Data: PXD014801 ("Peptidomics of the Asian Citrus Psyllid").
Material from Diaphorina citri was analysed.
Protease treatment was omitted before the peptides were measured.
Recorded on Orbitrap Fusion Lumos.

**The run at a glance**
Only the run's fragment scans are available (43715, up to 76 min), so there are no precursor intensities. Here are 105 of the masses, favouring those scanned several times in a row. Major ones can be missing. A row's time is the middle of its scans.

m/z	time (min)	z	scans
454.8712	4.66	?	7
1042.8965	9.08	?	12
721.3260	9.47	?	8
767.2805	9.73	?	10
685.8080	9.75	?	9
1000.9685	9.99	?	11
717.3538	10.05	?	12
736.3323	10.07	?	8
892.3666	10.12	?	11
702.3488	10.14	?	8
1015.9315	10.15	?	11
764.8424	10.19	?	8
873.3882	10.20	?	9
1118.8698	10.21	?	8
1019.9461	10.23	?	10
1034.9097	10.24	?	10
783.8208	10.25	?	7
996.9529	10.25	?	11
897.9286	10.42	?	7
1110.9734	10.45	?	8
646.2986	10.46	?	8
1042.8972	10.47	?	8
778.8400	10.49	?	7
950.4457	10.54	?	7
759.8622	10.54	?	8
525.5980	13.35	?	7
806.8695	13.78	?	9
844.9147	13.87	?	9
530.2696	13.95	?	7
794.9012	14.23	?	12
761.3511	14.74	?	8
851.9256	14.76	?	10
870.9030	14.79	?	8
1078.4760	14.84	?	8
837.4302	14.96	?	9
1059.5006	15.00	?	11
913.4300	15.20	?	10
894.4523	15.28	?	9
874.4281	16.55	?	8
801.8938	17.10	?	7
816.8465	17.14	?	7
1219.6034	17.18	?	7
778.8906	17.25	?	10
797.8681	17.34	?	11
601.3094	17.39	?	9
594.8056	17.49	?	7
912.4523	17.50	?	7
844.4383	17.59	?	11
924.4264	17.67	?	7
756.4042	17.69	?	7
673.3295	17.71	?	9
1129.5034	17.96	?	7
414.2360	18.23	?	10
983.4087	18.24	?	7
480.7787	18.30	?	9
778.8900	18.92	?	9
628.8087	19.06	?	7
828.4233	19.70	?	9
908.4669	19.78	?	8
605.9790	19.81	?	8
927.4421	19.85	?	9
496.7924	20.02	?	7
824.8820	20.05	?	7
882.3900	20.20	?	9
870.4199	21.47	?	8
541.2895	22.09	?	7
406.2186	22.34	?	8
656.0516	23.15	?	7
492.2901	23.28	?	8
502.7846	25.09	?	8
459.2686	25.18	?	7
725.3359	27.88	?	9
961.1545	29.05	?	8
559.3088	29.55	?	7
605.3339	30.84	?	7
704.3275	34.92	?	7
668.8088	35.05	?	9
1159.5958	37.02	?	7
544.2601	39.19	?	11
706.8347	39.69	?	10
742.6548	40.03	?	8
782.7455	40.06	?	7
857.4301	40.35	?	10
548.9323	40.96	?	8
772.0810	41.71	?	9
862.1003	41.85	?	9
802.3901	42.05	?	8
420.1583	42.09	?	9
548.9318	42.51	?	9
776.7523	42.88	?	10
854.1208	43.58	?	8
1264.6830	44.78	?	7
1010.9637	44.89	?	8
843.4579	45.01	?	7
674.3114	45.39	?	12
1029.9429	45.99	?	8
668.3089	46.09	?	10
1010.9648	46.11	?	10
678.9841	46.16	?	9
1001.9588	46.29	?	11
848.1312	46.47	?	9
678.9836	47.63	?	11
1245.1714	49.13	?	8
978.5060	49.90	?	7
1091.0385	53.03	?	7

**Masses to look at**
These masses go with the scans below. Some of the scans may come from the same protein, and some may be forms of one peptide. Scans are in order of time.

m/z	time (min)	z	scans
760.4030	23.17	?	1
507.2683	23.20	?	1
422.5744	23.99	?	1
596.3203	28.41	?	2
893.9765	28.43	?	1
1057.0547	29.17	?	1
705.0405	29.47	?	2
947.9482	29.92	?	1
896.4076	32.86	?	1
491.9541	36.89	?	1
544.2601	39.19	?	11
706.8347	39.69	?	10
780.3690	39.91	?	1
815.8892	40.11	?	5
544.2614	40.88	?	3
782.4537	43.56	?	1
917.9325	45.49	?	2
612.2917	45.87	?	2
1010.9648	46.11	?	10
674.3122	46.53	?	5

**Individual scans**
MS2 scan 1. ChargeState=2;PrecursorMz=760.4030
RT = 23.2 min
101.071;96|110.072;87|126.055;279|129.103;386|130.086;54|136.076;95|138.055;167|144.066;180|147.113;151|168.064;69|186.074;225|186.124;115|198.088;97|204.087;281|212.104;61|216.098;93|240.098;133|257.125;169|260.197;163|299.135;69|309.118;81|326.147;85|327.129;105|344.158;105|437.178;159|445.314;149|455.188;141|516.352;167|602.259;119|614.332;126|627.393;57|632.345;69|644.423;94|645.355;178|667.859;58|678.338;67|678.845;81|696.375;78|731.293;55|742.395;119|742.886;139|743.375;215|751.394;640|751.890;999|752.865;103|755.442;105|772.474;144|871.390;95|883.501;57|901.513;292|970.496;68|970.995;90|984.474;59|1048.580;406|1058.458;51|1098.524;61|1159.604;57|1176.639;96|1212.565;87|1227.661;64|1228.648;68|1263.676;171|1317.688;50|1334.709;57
Assignments: 101.071 = a1+, 129.103 = y1-H2O+, 130.086 = y1-NH3+, 147.113 = y1+, 186.124 = int(GK), 198.088 = int(SQ-H2O), 216.098 = int(SQ), 240.098 = b3-NH3+, 257.125 = b3+, 260.197 = y2+, 326.147 = b4-H2O+, 327.129 = b4-NH3+, 344.158 = b4+, 445.314 = y4+, 455.188 = b5-NH3+, 516.352 = y5+, 602.259 = b6-NH3+, 627.393 = y6-NH3+, 632.345 = y11++, 667.859 = y12++, 678.338 = b13-H2O++, 678.845 = b13-H2O++ M+1, 696.375 = y13++, 731.293 = b7-NH3+, 751.394 = p-H2O++, 751.890 = p-NH3++, 755.442 = y7-NH3+, 772.474 = y7+, 883.501 = y8-H2O+, 901.513 = y8+, 1048.580 = y9+, 1058.458 = b10-NH3+, 1159.604 = y10-NH3+, 1176.639 = y10+, 1263.676 = y11+, 1317.688 = y12-NH3+, 1334.709 = y12+
Call: QGASQFEQQAGKLK
Confidence: fairly high, 90%
Source protein: Vesicle-associated membrane protein 2 (LOC103508917, A0A3Q0IXP7)

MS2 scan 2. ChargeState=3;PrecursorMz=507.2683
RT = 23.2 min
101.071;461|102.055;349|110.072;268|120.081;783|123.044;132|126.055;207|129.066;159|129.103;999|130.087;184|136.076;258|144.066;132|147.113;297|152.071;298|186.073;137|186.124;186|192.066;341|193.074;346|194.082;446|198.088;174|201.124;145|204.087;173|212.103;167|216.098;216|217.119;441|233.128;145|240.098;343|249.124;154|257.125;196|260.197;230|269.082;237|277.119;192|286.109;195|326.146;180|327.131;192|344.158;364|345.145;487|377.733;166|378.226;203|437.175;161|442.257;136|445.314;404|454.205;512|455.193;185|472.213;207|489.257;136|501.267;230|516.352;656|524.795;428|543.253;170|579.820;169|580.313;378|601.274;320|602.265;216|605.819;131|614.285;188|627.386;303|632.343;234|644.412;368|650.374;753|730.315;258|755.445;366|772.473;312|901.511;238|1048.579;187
Same neutral mass as scan 1, at another charge and at about the same time. Recurring here: that scan's y1+, y2+, y4+, y5+, y7+, y8+, y9+ and y11++.
Assignments: 101.071 = a1+, 102.055 = E immonium, 120.081 = F immonium, 129.066 = int(GA), 129.103 = y1-H2O+, 130.087 = y1-NH3+, 147.113 = y1+, 186.124 = int(GK), 198.088 = int(SQ-H2O), 216.098 = int(SQ), 240.098 = b3-NH3+, 249.124 = int(FE-CO), 257.125 = b3+, 260.197 = y2+, 277.119 = int(FE), 326.146 = b4-H2O+, 327.131 = b4-NH3+, 344.158 = b4+, 378.226 = y7-NH3++, 442.257 = y8-H2O++, 445.314 = y4+, 454.205 = b5-H2O+, 455.193 = b5-NH3+, 472.213 = b5+, 501.267 = p-H2O+++, 516.352 = y5+, 524.795 = y9++, 579.820 = y10-H2O++, 580.313 = y10-NH3++, 601.274 = b6-H2O+, 602.265 = b6-NH3+, 627.386 = y6-NH3+, 632.343 = y11++, 644.412 = y6+, 730.315 = b7-H2O+, 755.445 = y7-NH3+, 772.473 = y7+, 901.511 = y8+, 1048.579 = y9+
Call: QGASQFEQQAGKLK
Confidence: high, 99%
Source protein: Vesicle-associated membrane protein 2 (LOC103508917, A0A3Q0IXP7)

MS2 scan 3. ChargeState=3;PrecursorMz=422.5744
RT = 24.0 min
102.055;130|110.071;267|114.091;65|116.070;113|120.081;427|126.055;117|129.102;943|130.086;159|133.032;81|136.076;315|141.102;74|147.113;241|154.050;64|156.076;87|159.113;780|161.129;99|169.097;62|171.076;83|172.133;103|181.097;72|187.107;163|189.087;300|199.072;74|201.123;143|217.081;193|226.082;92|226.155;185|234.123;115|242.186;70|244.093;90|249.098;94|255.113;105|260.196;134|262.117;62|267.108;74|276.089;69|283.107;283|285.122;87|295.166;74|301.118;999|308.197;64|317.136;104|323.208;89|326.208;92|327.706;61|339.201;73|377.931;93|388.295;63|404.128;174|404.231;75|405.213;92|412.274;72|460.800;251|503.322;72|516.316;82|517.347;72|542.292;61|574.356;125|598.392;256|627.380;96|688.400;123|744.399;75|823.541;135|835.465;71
Assignments: 102.055 = E immonium, 129.102 = y1-H2O+, 130.086 = y1-NH3+, 147.113 = y1+, 189.087 = a2+, 199.072 = b2-H2O+, 217.081 = b2+, 242.186 = y2-H2O+, 260.196 = y2+, 412.274 = y8++, 460.800 = y9++, 516.316 = y10-H2O++, 598.392 = y6+, 823.541 = y8+
Call: SEEPPKPAVALK
Confidence: high, 99%
Source protein: MICOS complex subunit (LOC103505869, A0A1S3CV66)

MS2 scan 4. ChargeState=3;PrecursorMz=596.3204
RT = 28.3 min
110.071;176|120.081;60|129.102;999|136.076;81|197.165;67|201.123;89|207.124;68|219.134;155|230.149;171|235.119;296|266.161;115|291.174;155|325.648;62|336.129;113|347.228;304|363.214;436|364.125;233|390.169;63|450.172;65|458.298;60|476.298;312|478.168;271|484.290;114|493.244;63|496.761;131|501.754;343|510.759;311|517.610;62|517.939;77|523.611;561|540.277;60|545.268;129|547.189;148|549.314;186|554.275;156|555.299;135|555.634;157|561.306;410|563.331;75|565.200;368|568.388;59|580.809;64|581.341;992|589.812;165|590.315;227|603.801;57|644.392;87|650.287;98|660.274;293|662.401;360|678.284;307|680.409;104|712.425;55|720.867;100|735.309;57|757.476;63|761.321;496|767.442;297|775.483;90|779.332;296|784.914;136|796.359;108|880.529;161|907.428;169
Assignments: 110.071 = H immonium, 201.123 = y2-H2O+, 207.124 = int(PH-CO), 219.134 = y2+, 230.149 = int(TK), 235.119 = int(PH), 266.161 = int(HK), 291.174 = y5++, 336.129 = a3+, 347.228 = y3+, 363.214 = int(PHK), 364.125 = b3+, 390.169 = b7++, 450.172 = a4+, 476.298 = int(PHKL), 478.168 = b4+, 484.290 = y4+, 501.754 = b9-H2O++, 510.759 = b9++, 545.268 = b10-H2O++, 547.189 = b5-H2O+, 554.275 = b10++, 563.331 = y5-H2O+, 565.200 = b5+, 581.341 = y5+, 590.315 = p-H2O+++, 650.287 = a6+, 660.274 = b6-H2O+, 662.401 = y6-H2O+, 678.284 = b6+, 680.409 = y6+, 720.867 = b13++, 761.321 = b7-H2O+, 767.442 = y7+, 779.332 = b7+, 784.914 = b14++, 880.529 = y8+, 907.428 = b8+
Call: (-17.03)-QDHNSITKLSVPHKLS
Confidence: high, 99%
Source protein: Uncharacterized protein LOC103510254 isoform X3 (LOC103510254, A0A3Q0IV52)

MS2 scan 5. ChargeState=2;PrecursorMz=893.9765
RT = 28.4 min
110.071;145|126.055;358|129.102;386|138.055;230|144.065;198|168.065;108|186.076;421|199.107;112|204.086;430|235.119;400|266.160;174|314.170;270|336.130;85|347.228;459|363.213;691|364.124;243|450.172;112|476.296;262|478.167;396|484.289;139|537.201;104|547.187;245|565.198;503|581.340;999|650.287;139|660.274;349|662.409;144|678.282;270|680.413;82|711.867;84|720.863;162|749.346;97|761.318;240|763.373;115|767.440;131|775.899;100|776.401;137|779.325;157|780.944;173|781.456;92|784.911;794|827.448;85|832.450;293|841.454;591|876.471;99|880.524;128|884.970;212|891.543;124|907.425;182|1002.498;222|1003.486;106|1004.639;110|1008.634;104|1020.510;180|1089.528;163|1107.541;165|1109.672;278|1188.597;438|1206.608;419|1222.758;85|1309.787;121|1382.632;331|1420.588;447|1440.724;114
Same neutral mass as scan 4, at another charge and at about the same time. The peaks in common include scan 4's b13++, b14++, y3+, y4+, y5+, y6+, y7+ and y8+.
Assignments: 110.071 = H immonium, 235.119 = int(PH), 266.160 = int(HK), 336.130 = a3+, 347.228 = y3+, 363.213 = int(PHK), 364.124 = b3+, 450.172 = a4+, 476.296 = int(PHKL), 478.167 = b4+, 484.289 = y4+, 537.201 = a5+, 547.187 = b5-H2O+, 565.198 = b5+, 581.340 = y5+, 650.287 = a6+, 660.274 = b6-H2O+, 678.282 = b6+, 680.413 = y6+, 711.867 = b13-H2O++, 720.863 = b13++, 761.318 = b7-H2O+, 767.440 = y7+, 775.899 = b14-H2O++, 776.401 = b14-NH3++, 779.325 = b7+, 780.944 = y14++, 784.911 = b14++, 832.450 = b15-H2O++, 841.454 = b15++, 880.524 = y8+, 884.970 = p-H2O++, 907.425 = b8+, 1002.498 = b9-H2O+, 1003.486 = b9-NH3+, 1020.510 = b9+, 1089.528 = b10-H2O+, 1107.541 = b10+, 1109.672 = y10+, 1188.597 = b11-H2O+, 1206.608 = b11+, 1222.758 = y11+, 1309.787 = y12+, 1440.724 = b13+
Call: (-17.03)-QDHNSITKLSVPHKLS
Confidence: high, 99%
Source protein: Uncharacterized protein LOC103510254 isoform X3 (LOC103510254, A0A3Q0IV52)

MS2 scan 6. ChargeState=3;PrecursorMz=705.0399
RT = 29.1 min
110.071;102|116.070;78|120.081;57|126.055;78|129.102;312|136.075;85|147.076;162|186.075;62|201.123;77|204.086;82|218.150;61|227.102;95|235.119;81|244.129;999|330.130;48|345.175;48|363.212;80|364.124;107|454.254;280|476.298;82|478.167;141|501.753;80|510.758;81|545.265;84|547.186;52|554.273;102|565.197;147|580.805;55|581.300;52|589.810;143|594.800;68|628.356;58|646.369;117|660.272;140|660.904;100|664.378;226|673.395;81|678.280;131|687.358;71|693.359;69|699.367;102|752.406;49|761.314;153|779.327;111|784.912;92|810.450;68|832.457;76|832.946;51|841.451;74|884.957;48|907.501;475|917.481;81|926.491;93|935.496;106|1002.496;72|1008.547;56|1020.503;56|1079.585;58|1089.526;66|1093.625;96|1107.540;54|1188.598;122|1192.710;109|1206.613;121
Compared with scan 4, the neutral mass is about 326.16 Da heavier. The peaks in common include that scan's b3+, b4+, b5+, b6+, b7+, b9++, b10++ and b14++. Shifted by that mass, divided by the ion's charge: scan 4's y3+ to 673.395 (y6+ here), y4+ to 810.450 (y7+ here), y5+ to 907.501 (y8+ here), y5++ to 454.254 (y8++ here).
Assignments: 110.071 = H immonium, 147.076 = y1+, 201.123 = int(SI), 227.102 = y2-NH3+, 235.119 = int(PH), 244.129 = y2+, 345.175 = y3+, 363.212 = int(PHK), 364.124 = b3+, 454.254 = y8++, 476.298 = int(PHKL), 478.167 = b4+, 501.753 = b9-H2O++, 510.758 = b9++, 545.265 = b10-H2O++, 547.186 = b5-H2O+, 554.273 = b10++, 565.197 = b5+, 594.800 = b11-H2O++, 660.272 = b6-H2O+, 664.378 = int(PHKLST), 673.395 = y6+, 678.280 = b6+, 699.367 = p-NH3+++, 761.314 = b7-H2O+, 779.327 = b7+, 784.912 = b14++, 810.450 = y7+, 832.457 = b15-H2O++, 832.946 = b15-NH3++, 841.451 = b15++, 884.957 = b16++, 907.501 = y8+, 926.491 = b17-H2O++, 935.496 = b17++, 1002.496 = b9-H2O+, 1020.503 = b9+, 1089.526 = b10-H2O+, 1107.540 = b10+, 1188.598 = b11-H2O+, 1206.613 = b11+
Call: (-17.03)-QDHNSITKLSVPHKLSTPQ
Confidence: high, 99%
Source protein: Uncharacterized protein LOC103510254 isoform X3 (LOC103510254, A0A3Q0IV52)

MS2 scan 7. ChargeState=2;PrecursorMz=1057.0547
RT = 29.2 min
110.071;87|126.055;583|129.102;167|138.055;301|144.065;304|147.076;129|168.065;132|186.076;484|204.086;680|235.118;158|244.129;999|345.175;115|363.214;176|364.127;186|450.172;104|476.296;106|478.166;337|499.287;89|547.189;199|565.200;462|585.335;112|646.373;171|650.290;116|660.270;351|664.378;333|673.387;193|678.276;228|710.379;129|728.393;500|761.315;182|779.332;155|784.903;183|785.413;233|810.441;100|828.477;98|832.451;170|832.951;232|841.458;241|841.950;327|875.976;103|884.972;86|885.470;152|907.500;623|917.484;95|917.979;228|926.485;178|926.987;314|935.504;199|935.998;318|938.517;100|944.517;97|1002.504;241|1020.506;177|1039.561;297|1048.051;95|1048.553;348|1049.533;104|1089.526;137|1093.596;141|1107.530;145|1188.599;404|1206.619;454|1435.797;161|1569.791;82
Same neutral mass as scan 6, at another charge and at about the same time. Shared peaks include scan 6's b16++, b17++, y1+, y2+, y3+, y6+, y7+ and y8+.
Assignments: 110.071 = H immonium, 147.076 = y1+, 235.118 = int(PH), 244.129 = y2+, 345.175 = y3+, 363.214 = int(PHK), 364.127 = b3+, 450.172 = a4+, 476.296 = int(PHKL), 478.166 = b4+, 547.189 = b5-H2O+, 565.200 = b5+, 650.290 = a6+, 660.270 = b6-H2O+, 664.378 = int(PHKLST), 673.387 = y6+, 678.276 = b6+, 761.315 = b7-H2O+, 779.332 = b7+, 784.903 = b14++, 810.441 = y7+, 832.451 = b15-H2O++, 832.951 = b15-NH3++, 841.458 = b15++, 875.976 = b16-H2O++, 884.972 = b16++, 885.470 = b16++ M+1, 907.500 = y8+, 926.485 = b17-H2O++, 926.987 = b17-NH3++, 935.504 = b17++, 935.998 = b17++ M+1, 1002.504 = b9-H2O+, 1020.506 = b9+, 1048.051 = p-H2O++, 1048.553 = p-NH3++, 1089.526 = b10-H2O+, 1093.596 = y10+, 1107.530 = b10+, 1188.599 = b11-H2O+, 1206.619 = b11+
Call: (-17.03)-QDHNSITKLSVPHKLSTPQ
Confidence: high, 99%
Source protein: Uncharacterized protein LOC103510254 isoform X3 (LOC103510254, A0A3Q0IV52)

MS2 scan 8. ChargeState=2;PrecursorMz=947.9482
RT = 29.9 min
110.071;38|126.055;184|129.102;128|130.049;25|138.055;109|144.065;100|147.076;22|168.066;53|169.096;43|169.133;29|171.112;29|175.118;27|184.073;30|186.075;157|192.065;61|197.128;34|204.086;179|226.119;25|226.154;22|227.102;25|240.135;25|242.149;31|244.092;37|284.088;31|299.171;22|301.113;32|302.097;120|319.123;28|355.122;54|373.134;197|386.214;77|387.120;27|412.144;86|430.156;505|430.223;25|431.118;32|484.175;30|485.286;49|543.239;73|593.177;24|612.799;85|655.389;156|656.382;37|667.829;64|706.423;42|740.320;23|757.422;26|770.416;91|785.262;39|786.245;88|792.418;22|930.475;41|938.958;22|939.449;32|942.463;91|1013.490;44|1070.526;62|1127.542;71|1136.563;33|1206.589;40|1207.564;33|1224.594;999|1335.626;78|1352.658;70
Assignments: 130.049 = b1+, 171.112 = int(GL), 175.118 = y1+, 226.119 = int(QP), 242.149 = int(LQ), 244.092 = int(GDA), 284.088 = b3-H2O+, 299.171 = int(GLQ), 301.113 = int(GDAG), 302.097 = b3+, 355.122 = b4-H2O+, 373.134 = b4+, 386.214 = y4+, 412.144 = b5-H2O+, 430.156 = b5+, 485.286 = y5+, 543.239 = b6+, 612.799 = y14++, 655.389 = y7+, 667.829 = y15-H2O++, 770.416 = y8+, 942.463 = y10+, 1013.490 = y11+, 1070.526 = y12+, 1127.542 = y13+, 1206.589 = y14-H2O+, 1207.564 = y14-NH3+, 1224.594 = y14+, 1335.626 = y15-NH3+, 1352.658 = y15+
Call: (+42.01)-SGDAGLQPGGAGDDGIVGGPR
Confidence: high, 99%
Source protein: Vesicle-associated membrane protein 2 (LOC103508917, A0A3Q0IXP7)

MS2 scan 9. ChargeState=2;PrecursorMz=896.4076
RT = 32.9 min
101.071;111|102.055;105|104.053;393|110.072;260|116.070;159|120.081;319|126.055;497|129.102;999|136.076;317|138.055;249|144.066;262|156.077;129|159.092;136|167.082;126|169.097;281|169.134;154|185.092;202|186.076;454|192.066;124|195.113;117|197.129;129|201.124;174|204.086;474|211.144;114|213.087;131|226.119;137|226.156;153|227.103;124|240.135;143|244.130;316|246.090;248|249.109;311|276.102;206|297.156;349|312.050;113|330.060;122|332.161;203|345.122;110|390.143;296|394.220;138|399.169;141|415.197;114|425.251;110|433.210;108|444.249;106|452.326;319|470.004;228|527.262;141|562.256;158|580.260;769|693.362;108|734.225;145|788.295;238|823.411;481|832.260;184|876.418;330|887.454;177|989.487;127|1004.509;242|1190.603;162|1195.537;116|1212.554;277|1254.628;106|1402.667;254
Assignments: 101.071 = Q immonium, 102.055 = E immonium, 104.053 = M immonium, 120.081 = F immonium, 159.092 = W immonium, 249.109 = y2+, 276.102 = b3+, 297.156 = int(PAQ), 332.161 = int(PSF), 390.143 = b4+, 399.169 = int(PDW), 425.251 = int(KPAQ), 433.210 = int(PSFT), 527.262 = int(PDWK), 562.256 = y5-H2O+, 580.260 = y5+, 788.295 = b7+, 876.418 = y8+, 1004.509 = y9+, 1190.603 = y10+, 1195.537 = b11-NH3+, 1212.554 = b11+, 1402.667 = y12+
Call: SGMNPDWKPAQPSFTE
Confidence: fairly high, 90%
Source protein: NADH dehydrogenase [ubiquinone] 1 beta subcomplex subunit 10 (LOC103522507, A0A3Q0JMM6)

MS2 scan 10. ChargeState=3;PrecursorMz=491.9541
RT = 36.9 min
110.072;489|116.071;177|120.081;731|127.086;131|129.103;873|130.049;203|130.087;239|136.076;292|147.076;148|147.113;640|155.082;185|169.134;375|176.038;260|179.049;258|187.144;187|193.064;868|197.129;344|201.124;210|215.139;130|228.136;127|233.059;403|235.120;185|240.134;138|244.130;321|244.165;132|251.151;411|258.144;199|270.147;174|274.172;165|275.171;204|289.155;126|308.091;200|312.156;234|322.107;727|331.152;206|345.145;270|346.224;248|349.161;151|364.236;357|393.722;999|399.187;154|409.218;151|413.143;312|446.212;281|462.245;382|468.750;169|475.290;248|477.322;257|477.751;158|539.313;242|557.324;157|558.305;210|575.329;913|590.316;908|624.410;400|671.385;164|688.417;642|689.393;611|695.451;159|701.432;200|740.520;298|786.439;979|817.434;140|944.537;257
Assignments: 110.072 = H immonium, 129.103 = y1-H2O+, 130.087 = y1-NH3+, 147.113 = y1+, 258.144 = y2-NH3+, 275.171 = y2+, 312.156 = int(PVD), 331.152 = b3-H2O+, 349.161 = b3+, 364.236 = int(HLL), 393.722 = y7++, 399.187 = int(PVDS), 462.245 = b4+, 475.290 = y4+, 477.322 = int(HLLL), 557.324 = b5-H2O+, 558.305 = b5-NH3+, 575.329 = b5+, 590.316 = y5+, 671.385 = b6-NH3+, 688.417 = b6+, 689.393 = y6+, 786.439 = y7+
Call: NPHLLLPVDSIQK
Confidence: high, 99%
Source protein: Uncharacterized protein LOC103505906 (LOC103505906, A0A1S3CV87)

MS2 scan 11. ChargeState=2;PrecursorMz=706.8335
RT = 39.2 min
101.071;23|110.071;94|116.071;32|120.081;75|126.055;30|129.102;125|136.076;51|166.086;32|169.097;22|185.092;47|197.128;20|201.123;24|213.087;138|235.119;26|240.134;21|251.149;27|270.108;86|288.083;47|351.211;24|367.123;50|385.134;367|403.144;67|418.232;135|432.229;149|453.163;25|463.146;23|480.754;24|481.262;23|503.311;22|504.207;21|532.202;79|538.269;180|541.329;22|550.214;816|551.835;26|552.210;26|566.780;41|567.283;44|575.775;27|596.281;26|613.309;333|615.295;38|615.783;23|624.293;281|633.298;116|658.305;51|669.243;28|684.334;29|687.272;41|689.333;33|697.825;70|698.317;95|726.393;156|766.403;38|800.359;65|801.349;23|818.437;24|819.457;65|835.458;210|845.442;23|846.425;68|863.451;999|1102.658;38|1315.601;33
Assignments: 110.071 = H immonium, 120.081 = F immonium, 166.086 = y1+, 185.092 = int(PD-CO), 213.087 = int(PD), 235.119 = int(HP), 251.149 = int(LH), 270.108 = int(PDG), 288.083 = int(DGD), 351.211 = b3+, 385.134 = int(PDGD), 432.229 = b7++, 453.163 = y4+, 480.754 = b8++, 532.202 = y5-H2O+, 538.269 = b9++, 550.214 = y5+, 566.780 = b10++, 567.283 = b10++ M+1, 596.281 = b5-NH3+, 613.309 = b5+, 615.783 = b11-NH3++, 624.293 = b11++, 658.305 = y11++, 687.272 = y6+, 697.825 = p-H2O++, 698.317 = p-NH3++, 726.393 = b6+, 766.403 = int(PRFDLH), 800.359 = y7+, 835.458 = a7+, 845.442 = b7-H2O+, 846.425 = b7-NH3+, 863.451 = b7+, 1315.601 = y11+
Call: PPRFDLHPDGDF
Confidence: high, 99%
Source protein: Myosin heavy chain, muscle-like (LOC103512418, A0A3Q0IZQ4)

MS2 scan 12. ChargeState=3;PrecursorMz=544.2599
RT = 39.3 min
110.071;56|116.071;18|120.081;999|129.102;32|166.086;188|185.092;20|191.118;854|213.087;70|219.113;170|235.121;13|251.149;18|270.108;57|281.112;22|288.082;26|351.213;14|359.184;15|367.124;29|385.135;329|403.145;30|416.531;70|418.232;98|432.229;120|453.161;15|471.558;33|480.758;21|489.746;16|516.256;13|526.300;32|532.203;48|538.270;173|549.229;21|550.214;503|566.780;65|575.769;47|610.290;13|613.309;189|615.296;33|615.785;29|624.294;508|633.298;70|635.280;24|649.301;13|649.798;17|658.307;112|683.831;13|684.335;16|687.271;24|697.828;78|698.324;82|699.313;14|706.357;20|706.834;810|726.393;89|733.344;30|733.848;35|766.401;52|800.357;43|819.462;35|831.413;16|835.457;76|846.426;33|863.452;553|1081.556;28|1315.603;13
Against scan 11, this peptide measures about 218.11 Da heavier. Recurring here: scan 11's y1+, y4+, y5+, y6+, y7+, y11+ and y11++. Moved by the same mass, divided by the ion's charge: scan 11's b5+ to 831.413 (b7+ here), b7+ to 1081.556 (b9+ here), b11++ to 733.344 (b13++ here).
Assignments: 110.071 = H immonium, 120.081 = F immonium, 166.086 = y1+, 185.092 = int(PD-CO), 191.118 = a2+, 213.087 = int(PD), 219.113 = b2+, 235.121 = int(HP), 251.149 = int(LH), 270.108 = int(PDG), 281.112 = y2+, 288.082 = int(DGD), 351.213 = int(PPR), 385.135 = int(PDGD), 453.161 = y4+, 471.558 = y12+++, 516.256 = int(PRFD), 532.203 = y5-H2O+, 550.214 = y5+, 613.309 = int(PPRFD), 649.301 = y11-H2O++, 649.798 = y11-NH3++, 658.307 = y11++, 687.271 = y6+, 697.828 = y12-H2O++, 698.324 = y12-NH3++, 706.834 = y12++, 726.393 = int(PPRFDL), 733.344 = b13++, 733.848 = b13++ M+1, 766.401 = int(PRFDLH), 800.357 = y7+, 831.413 = b7+, 1081.556 = b9+, 1315.603 = y11+
Call: AFPPRFDLHPDGDF
Confidence: high, 99%
Source protein: Myosin heavy chain, muscle-like (LOC103512418, A0A3Q0IZQ4)

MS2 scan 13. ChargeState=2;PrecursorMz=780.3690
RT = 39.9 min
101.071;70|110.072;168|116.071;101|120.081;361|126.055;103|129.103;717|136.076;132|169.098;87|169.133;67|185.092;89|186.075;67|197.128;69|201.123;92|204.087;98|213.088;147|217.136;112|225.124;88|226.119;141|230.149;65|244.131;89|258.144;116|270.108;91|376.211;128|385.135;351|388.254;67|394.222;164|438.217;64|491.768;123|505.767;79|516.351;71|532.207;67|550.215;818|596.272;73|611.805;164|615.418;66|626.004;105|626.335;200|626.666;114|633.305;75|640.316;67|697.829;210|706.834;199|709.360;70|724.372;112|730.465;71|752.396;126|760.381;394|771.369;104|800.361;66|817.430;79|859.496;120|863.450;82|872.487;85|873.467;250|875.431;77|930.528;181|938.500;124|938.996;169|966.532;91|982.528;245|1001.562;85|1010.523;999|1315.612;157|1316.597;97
Against scan 12, the neutral mass is about 71.03 Da lighter. Recurring here: that scan's y5+, y7+, y11+ and y12++. Shifted by that mass, divided by the ion's charge: that scan's b7+ to 760.381 (b6+ here), b9+ to 1010.523 (b8+ here), b13++ to 697.829 (b12++ here).
Assignments: 110.072 = H immonium, 120.081 = F immonium, 185.092 = int(PD-CO), 213.088 = int(PD), 217.136 = a2+, 270.108 = int(PDG), 385.135 = int(PDGD), 505.767 = b8++, 532.207 = y5-H2O+, 550.215 = y5+, 611.805 = b10++, 640.316 = b11++, 697.829 = b12++, 706.834 = y12++, 760.381 = b6+, 771.369 = p-H2O++, 800.361 = y7+, 873.467 = b7+, 982.528 = a8+, 1010.523 = b8+, 1315.612 = y11+
Call: FPPRFDLHPDGDF
Confidence: high, 99%
Source protein: Myosin heavy chain, muscle-like (LOC103512418, A0A3Q0IZQ4)

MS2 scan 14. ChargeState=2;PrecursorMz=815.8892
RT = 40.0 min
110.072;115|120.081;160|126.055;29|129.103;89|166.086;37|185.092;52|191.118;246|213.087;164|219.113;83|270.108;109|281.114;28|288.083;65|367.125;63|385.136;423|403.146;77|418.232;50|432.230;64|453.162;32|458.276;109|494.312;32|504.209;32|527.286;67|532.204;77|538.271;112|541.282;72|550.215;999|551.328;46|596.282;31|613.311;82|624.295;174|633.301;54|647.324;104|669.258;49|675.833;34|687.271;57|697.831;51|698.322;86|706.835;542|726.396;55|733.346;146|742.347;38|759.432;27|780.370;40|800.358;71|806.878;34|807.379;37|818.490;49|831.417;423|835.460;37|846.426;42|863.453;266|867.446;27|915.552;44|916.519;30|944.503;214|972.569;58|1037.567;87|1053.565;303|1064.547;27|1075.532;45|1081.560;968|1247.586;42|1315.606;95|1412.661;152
The same neutral mass as scan 12, in a different charge state. Recurring here: scan 12's y1+, y2+, y4+, y5+, y6+, y7+, y11+ and y12++.
Assignments: 110.072 = H immonium, 120.081 = F immonium, 166.086 = y1+, 185.092 = int(PD-CO), 191.118 = a2+, 213.087 = int(PD), 219.113 = b2+, 270.108 = int(PDG), 281.114 = y2+, 288.083 = int(DGD), 385.136 = int(PDGD), 453.162 = y4+, 532.204 = y5-H2O+, 541.282 = b9++, 550.215 = y5+, 613.311 = int(PPRFD), 647.324 = b11++, 669.258 = y6-H2O+, 675.833 = b12++, 687.271 = y6+, 697.831 = y12-H2O++, 698.322 = y12-NH3++, 706.835 = y12++, 726.396 = int(PPRFDL), 733.346 = b13++, 780.370 = y13++, 800.358 = y7+, 806.878 = p-H2O++, 807.379 = p-NH3++, 831.417 = b7+, 944.503 = b8+, 1053.565 = a9+, 1081.560 = b9+, 1315.606 = y11+, 1412.661 = y12+
Call: AFPPRFDLHPDGDF
Confidence: high, 99%
Source protein: Myosin heavy chain, muscle-like (LOC103512418, A0A3Q0IZQ4)

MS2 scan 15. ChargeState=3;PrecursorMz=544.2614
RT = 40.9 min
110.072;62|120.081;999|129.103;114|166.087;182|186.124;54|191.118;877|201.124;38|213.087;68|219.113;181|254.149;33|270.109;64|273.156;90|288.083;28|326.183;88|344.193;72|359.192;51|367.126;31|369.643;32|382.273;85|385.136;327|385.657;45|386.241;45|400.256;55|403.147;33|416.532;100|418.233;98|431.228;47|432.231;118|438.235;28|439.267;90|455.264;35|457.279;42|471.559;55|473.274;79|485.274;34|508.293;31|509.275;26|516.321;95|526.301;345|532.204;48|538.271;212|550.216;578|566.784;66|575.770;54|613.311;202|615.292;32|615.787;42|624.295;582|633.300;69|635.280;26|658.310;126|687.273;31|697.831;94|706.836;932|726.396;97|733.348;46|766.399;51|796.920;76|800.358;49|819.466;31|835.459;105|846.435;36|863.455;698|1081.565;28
Same neutral mass as scan 14, in a different charge state. Recurring here: that scan's b2+, b9+, b13++, y1+, y5+, y6+, y7+ and y12++.
Assignments: 110.072 = H immonium, 120.081 = F immonium, 166.087 = y1+, 191.118 = a2+, 213.087 = int(PD), 219.113 = b2+, 270.109 = int(PDG), 288.083 = int(DGD), 385.136 = int(PDGD), 471.559 = y12+++, 532.204 = y5-H2O+, 550.216 = y5+, 613.311 = int(PPRFD), 658.310 = y11++, 687.273 = y6+, 697.831 = y12-H2O++, 706.836 = y12++, 726.396 = int(PPRFDL), 733.348 = b13++, 766.399 = int(PRFDLH), 800.358 = y7+, 1081.565 = b9+
Call: AFPPRFDLHPDGDF
Confidence: fairly high, 90%
Source protein: Myosin heavy chain, muscle-like (LOC103512418, A0A3Q0IZQ4)

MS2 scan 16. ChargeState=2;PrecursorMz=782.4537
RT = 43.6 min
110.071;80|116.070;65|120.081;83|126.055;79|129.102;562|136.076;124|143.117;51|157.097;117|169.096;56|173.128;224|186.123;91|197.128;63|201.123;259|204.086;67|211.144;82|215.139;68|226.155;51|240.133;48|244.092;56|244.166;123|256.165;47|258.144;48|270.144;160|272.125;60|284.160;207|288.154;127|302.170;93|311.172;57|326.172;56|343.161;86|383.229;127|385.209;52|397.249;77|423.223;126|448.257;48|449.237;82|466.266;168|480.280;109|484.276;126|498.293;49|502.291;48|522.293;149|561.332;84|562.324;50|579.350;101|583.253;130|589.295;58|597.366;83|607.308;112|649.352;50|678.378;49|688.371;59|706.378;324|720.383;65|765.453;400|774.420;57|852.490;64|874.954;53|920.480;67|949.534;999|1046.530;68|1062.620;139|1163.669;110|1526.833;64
Assignments: 129.102 = y1-H2O+, 173.128 = a2+, 197.128 = int(VP), 201.123 = b2+, 211.144 = int(LP), 215.139 = int(LT), 226.155 = y2-H2O+, 244.166 = y2+, 270.144 = b3-H2O+, 284.160 = int(SLT-H2O), 288.154 = b3+, 302.170 = int(SLT), 326.172 = int(PLD), 383.229 = y7++, 423.223 = int(PPLD), 466.266 = y9-H2O++, 484.276 = b5-H2O+, 502.291 = b5+, 522.293 = int(PPLDV), 597.366 = b6-H2O+, 607.308 = int(PSPPLD), 765.453 = y7+, 852.490 = y8+, 949.534 = y9+, 1062.620 = y10+, 1163.669 = y11+
Call: TVSLTLPSPPLDVPK
Confidence: high, 99%
Source protein: MICOS complex subunit (LOC103505869, A0A1S3CV66)

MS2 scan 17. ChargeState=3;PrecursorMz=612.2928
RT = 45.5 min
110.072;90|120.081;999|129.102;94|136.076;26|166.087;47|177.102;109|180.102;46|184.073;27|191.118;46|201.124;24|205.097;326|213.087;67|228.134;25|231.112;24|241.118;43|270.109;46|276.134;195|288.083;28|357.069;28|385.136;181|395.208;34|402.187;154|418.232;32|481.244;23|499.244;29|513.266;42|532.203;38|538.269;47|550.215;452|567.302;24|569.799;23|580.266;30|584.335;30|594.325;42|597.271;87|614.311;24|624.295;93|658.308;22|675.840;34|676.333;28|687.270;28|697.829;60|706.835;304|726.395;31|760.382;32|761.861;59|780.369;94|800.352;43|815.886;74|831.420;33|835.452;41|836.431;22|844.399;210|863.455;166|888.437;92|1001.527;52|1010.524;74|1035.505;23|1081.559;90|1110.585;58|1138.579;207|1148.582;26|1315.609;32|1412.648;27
Relative to scan 14, the neutral mass is about 204.09 Da heavier. Shared peaks include that scan's y1+, y5+, y6+, y7+, y11+, y12++ and y13++. Moved by the same mass: that scan's b7+ to 1035.505 (b9+ here), b8+ to 1148.582 (b10+ here).
Assignments: 110.072 = H immonium, 120.081 = F immonium, 166.087 = y1+, 177.102 = a2+, 205.097 = b2+, 213.087 = int(PD), 270.109 = int(PDG), 276.134 = b3+, 288.083 = int(DGD), 385.136 = int(PDGD), 532.203 = y5-H2O+, 550.215 = y5+, 658.308 = y11++, 687.270 = y6+, 697.829 = y12-H2O++, 706.835 = y12++, 726.395 = int(PPRFDL), 780.369 = y13++, 800.352 = y7+, 815.886 = y14++, 844.399 = y15++, 1035.505 = b9+, 1148.582 = b10+, 1315.609 = y11+
Call: FGAFPPRFDLHPDGDF
Confidence: high, 99%
Source protein: Myosin heavy chain, muscle-like (LOC103512418, A0A3Q0IZQ4)

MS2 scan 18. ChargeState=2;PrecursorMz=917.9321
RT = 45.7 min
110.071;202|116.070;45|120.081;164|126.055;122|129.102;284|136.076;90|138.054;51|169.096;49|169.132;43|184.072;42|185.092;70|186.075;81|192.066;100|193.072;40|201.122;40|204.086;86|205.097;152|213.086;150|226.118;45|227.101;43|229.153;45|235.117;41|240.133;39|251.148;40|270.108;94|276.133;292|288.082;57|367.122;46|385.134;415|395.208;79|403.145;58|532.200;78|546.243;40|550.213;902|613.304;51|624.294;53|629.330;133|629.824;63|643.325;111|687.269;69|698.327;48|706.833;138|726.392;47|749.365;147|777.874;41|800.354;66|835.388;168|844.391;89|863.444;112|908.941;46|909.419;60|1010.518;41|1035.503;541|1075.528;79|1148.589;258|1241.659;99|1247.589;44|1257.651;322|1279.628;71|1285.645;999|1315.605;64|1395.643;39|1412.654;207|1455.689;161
The same neutral mass as scan 17, at another charge and at about the same time. Shared peaks include scan 17's b9+, b10+, y5+, y6+, y7+, y11+, y12++ and y15++.
Assignments: 110.071 = H immonium, 120.081 = F immonium, 185.092 = int(PD-CO), 205.097 = b2+, 213.086 = int(PD), 235.117 = int(HP), 251.148 = int(LH), 270.108 = int(PDG), 276.133 = b3+, 288.082 = int(DGD), 385.134 = int(PDGD), 532.200 = y5-H2O+, 550.213 = y5+, 613.304 = int(PPRFD), 643.325 = b11++, 687.269 = y6+, 706.833 = y12++, 726.392 = int(PPRFDL), 749.365 = b13++, 777.874 = b14++, 800.354 = y7+, 835.388 = b15++, 844.391 = y15++, 909.419 = p-NH3++, 1035.503 = b9+, 1148.589 = b10+, 1257.651 = a11+, 1285.645 = b11+, 1315.605 = y11+, 1412.654 = y12+
Call: FGAFPPRFDLHPDGDF
Confidence: high, 99%
Source protein: Myosin heavy chain, muscle-like (LOC103512418, A0A3Q0IZQ4)

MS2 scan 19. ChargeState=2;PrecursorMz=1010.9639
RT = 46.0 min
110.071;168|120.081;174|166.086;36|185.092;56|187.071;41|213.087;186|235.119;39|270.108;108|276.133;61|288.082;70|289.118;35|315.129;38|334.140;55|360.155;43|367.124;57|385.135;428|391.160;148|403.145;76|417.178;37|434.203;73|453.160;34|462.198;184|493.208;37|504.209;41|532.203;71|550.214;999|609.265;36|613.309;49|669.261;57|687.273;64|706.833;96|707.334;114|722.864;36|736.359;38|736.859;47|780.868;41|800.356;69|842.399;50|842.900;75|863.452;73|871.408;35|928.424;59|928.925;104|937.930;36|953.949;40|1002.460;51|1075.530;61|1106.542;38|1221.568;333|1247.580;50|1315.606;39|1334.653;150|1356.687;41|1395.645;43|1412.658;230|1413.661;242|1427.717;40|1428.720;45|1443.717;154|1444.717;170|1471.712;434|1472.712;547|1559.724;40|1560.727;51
Relative to scan 17, this peptide measures about 186.06 Da heavier. Shared peaks include that scan's y1+, y5+, y6+, y7+, y11+ and y12++. Moved by the same mass: that scan's b2+ to 391.160 (b4+ here), b3+ to 462.198 (b5+ here), b9+ to 1221.568 (b11+ here), b10+ to 1334.653 (b12+ here).
Assignments: 110.071 = H immonium, 120.081 = F immonium, 166.086 = y1+, 185.092 = int(PD-CO), 187.071 = b2+, 213.087 = int(PD), 235.119 = int(HP), 270.108 = int(PDG), 276.133 = int(AFG), 288.082 = int(DGD), 334.140 = b3+, 385.135 = int(PDGD), 391.160 = b4+, 434.203 = a5+, 453.160 = y4+, 462.198 = b5+, 532.203 = y5-H2O+, 550.214 = y5+, 609.265 = b6+, 613.309 = int(PPRFD), 669.261 = y6-H2O+, 687.273 = y6+, 706.833 = y12++, 707.334 = y12++ M+1, 736.359 = b13++, 736.859 = b13++ M+1, 800.356 = y7+, 842.399 = b15++, 842.900 = b15++ M+1, 928.424 = b17++, 928.925 = b17++ M+1, 1106.542 = b10+, 1221.568 = b11+, 1315.606 = y11+, 1334.653 = b12+, 1412.658 = y12+, 1413.661 = y12+ M+1, 1443.717 = a13+, 1444.717 = a13+ M+1, 1471.712 = b13+, 1472.712 = b13+ M+1, 1559.724 = y13+, 1560.727 = y13+ M+1
Call: DAFGAFPPRFDLHPDGDF
Confidence: high, 99%
Source protein: Myosin heavy chain, muscle-like (LOC103512418, A0A3Q0IZQ4)

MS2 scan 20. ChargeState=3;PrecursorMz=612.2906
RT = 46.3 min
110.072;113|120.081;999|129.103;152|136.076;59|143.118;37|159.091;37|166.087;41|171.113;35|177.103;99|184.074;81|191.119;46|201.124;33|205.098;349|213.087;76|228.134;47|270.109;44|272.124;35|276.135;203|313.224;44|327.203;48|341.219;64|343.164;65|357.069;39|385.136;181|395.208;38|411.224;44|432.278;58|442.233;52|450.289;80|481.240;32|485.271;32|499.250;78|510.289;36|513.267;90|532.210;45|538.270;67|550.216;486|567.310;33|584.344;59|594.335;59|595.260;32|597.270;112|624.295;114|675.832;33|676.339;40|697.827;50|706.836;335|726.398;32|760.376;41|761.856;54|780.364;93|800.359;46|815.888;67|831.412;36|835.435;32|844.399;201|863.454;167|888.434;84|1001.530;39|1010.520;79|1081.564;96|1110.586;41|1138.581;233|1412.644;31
The same neutral mass as scan 18, in a different charge state. Recurring here: scan 18's b2+, b3+, y5+, y7+, y12++ and y15++.
Assignments: 110.072 = H immonium, 120.081 = F immonium, 166.087 = y1+, 177.103 = a2+, 205.098 = b2+, 213.087 = int(PD), 270.109 = int(PDG), 276.135 = b3+, 385.136 = int(PDGD), 532.210 = y5-H2O+, 550.216 = y5+, 697.827 = y12-H2O++, 706.836 = y12++, 726.398 = int(PPRFDL), 780.364 = y13++, 800.359 = y7+, 815.888 = y14++, 844.399 = y15++
Call: FGAFPPRFDLHPDGDF
Confidence: fairly high, 90%
Source protein: Myosin heavy chain, muscle-like (LOC103512418, A0A3Q0IZQ4)

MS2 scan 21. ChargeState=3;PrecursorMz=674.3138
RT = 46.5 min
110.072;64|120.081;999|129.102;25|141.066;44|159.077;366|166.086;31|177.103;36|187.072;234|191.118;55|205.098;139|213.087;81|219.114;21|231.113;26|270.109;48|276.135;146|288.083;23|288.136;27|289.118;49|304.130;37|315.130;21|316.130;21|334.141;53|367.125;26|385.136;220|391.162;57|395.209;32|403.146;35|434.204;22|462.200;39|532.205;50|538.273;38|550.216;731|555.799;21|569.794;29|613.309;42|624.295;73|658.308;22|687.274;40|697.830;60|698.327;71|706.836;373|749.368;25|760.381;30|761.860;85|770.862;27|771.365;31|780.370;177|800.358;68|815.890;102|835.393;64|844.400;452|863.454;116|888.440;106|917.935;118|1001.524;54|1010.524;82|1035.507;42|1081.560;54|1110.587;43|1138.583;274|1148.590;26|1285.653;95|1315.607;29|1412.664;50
The same neutral mass as scan 19, in a different charge state and at about the same time. Recurring here: scan 19's b5+, y1+, y5+, y6+, y7+, y11+, y12+ and y12++.
Assignments: 110.072 = H immonium, 120.081 = F immonium, 159.077 = a2+, 166.086 = y1+, 177.103 = int(FG-CO), 187.072 = b2+, 191.118 = int(AF-CO), 205.098 = int(FG), 213.087 = int(PD), 219.114 = int(AF), 270.109 = int(PDG), 276.135 = int(AFG), 288.083 = int(DGD), 316.130 = b3-H2O+, 334.141 = b3+, 385.136 = int(PDGD), 391.162 = b4+, 434.204 = a5+, 462.200 = b5+, 532.205 = y5-H2O+, 550.216 = y5+, 613.309 = int(PPRFD), 658.308 = y11++, 687.274 = y6+, 697.830 = y12-H2O++, 698.327 = y12-NH3++, 706.836 = y12++, 771.365 = y13-H2O++, 780.370 = y13++, 800.358 = y7+, 815.890 = y14++, 835.393 = y15-H2O++, 844.400 = y15++, 917.935 = y16++, 1315.607 = y11+, 1412.664 = y12+
Call: DAFGAFPPRFDLHPDGDF
Confidence: high, 99%
Source protein: Myosin heavy chain, muscle-like (LOC103512418, A0A3Q0IZQ4)

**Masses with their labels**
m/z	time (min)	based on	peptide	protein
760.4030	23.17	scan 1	QGASQFEQQAGKLK	Vesicle-associated membrane protein 2 (A0A3Q0IXP7)
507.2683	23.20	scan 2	QGASQFEQQAGKLK	Vesicle-associated membrane protein 2 (A0A3Q0IXP7)
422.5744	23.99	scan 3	SEEPPKPAVALK	MICOS complex subunit (A0A1S3CV66)
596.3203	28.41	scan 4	(-17.03)-QDHNSITKLSVPHKLS	Uncharacterized protein LOC103510254 isoform X3 (A0A3Q0IV52)
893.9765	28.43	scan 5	(-17.03)-QDHNSITKLSVPHKLS	Uncharacterized protein LOC103510254 isoform X3 (A0A3Q0IV52)
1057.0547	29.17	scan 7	(-17.03)-QDHNSITKLSVPHKLSTPQ	Uncharacterized protein LOC103510254 isoform X3 (A0A3Q0IV52)
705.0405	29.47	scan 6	(-17.03)-QDHNSITKLSVPHKLSTPQ	Uncharacterized protein LOC103510254 isoform X3 (A0A3Q0IV52)
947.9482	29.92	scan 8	(+42.01)-SGDAGLQPGGAGDDGIVGGPR	Vesicle-associated membrane protein 2 (A0A3Q0IXP7)
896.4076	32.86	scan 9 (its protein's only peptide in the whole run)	SGMNPDWKPAQPSFTE	NADH dehydrogenase [ubiquinone] 1 beta subcomplex subunit 10 (A0A3Q0JMM6) (rests on one peptide)
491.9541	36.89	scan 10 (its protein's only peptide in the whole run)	NPHLLLPVDSIQK	Uncharacterized protein LOC103505906 (A0A1S3CV87) (rests on one peptide)
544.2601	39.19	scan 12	AFPPRFDLHPDGDF	Myosin heavy chain, muscle-like (A0A3Q0IZQ4)
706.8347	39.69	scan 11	PPRFDLHPDGDF	Myosin heavy chain, muscle-like (A0A3Q0IZQ4)
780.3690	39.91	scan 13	FPPRFDLHPDGDF	Myosin heavy chain, muscle-like (A0A3Q0IZQ4)
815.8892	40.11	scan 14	AFPPRFDLHPDGDF	Myosin heavy chain, muscle-like (A0A3Q0IZQ4)
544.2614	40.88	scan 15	AFPPRFDLHPDGDF	Myosin heavy chain, muscle-like (A0A3Q0IZQ4)
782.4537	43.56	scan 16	TVSLTLPSPPLDVPK	MICOS complex subunit (A0A1S3CV66)
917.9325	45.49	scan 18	FGAFPPRFDLHPDGDF	Myosin heavy chain, muscle-like (A0A3Q0IZQ4)
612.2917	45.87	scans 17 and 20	FGAFPPRFDLHPDGDF	Myosin heavy chain, muscle-like (A0A3Q0IZQ4)
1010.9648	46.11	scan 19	DAFGAFPPRFDLHPDGDF	Myosin heavy chain, muscle-like (A0A3Q0IZQ4)
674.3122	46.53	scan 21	DAFGAFPPRFDLHPDGDF	Myosin heavy chain, muscle-like (A0A3Q0IZQ4)

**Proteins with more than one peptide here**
- Scans 1, 2 and 8: 2 peptides of Vesicle-associated membrane protein 2 (LOC103508917, A0A3Q0IXP7). These scans cover residues 2-22 and 73-86 of its 106 residues.
- Scans 3 and 16: 2 peptides of MICOS complex subunit (LOC103505869, A0A1S3CV66). These scans cover residues 214-240 of its 258 residues.
- Scans 4, 5, 6 and 7: 2 peptides of Uncharacterized protein LOC103510254 isoform X3 (LOC103510254, A0A3Q0IV52). These scans cover residues 27-45 of its 287 residues.
- Scans 11, 12, 13, 14, 15, 17, 18, 19, 20 and 21: 5 peptides of Myosin heavy chain, muscle-like (LOC103512418, A0A3Q0IZQ4). These scans cover residues 1211-1228 of its 1228 residues.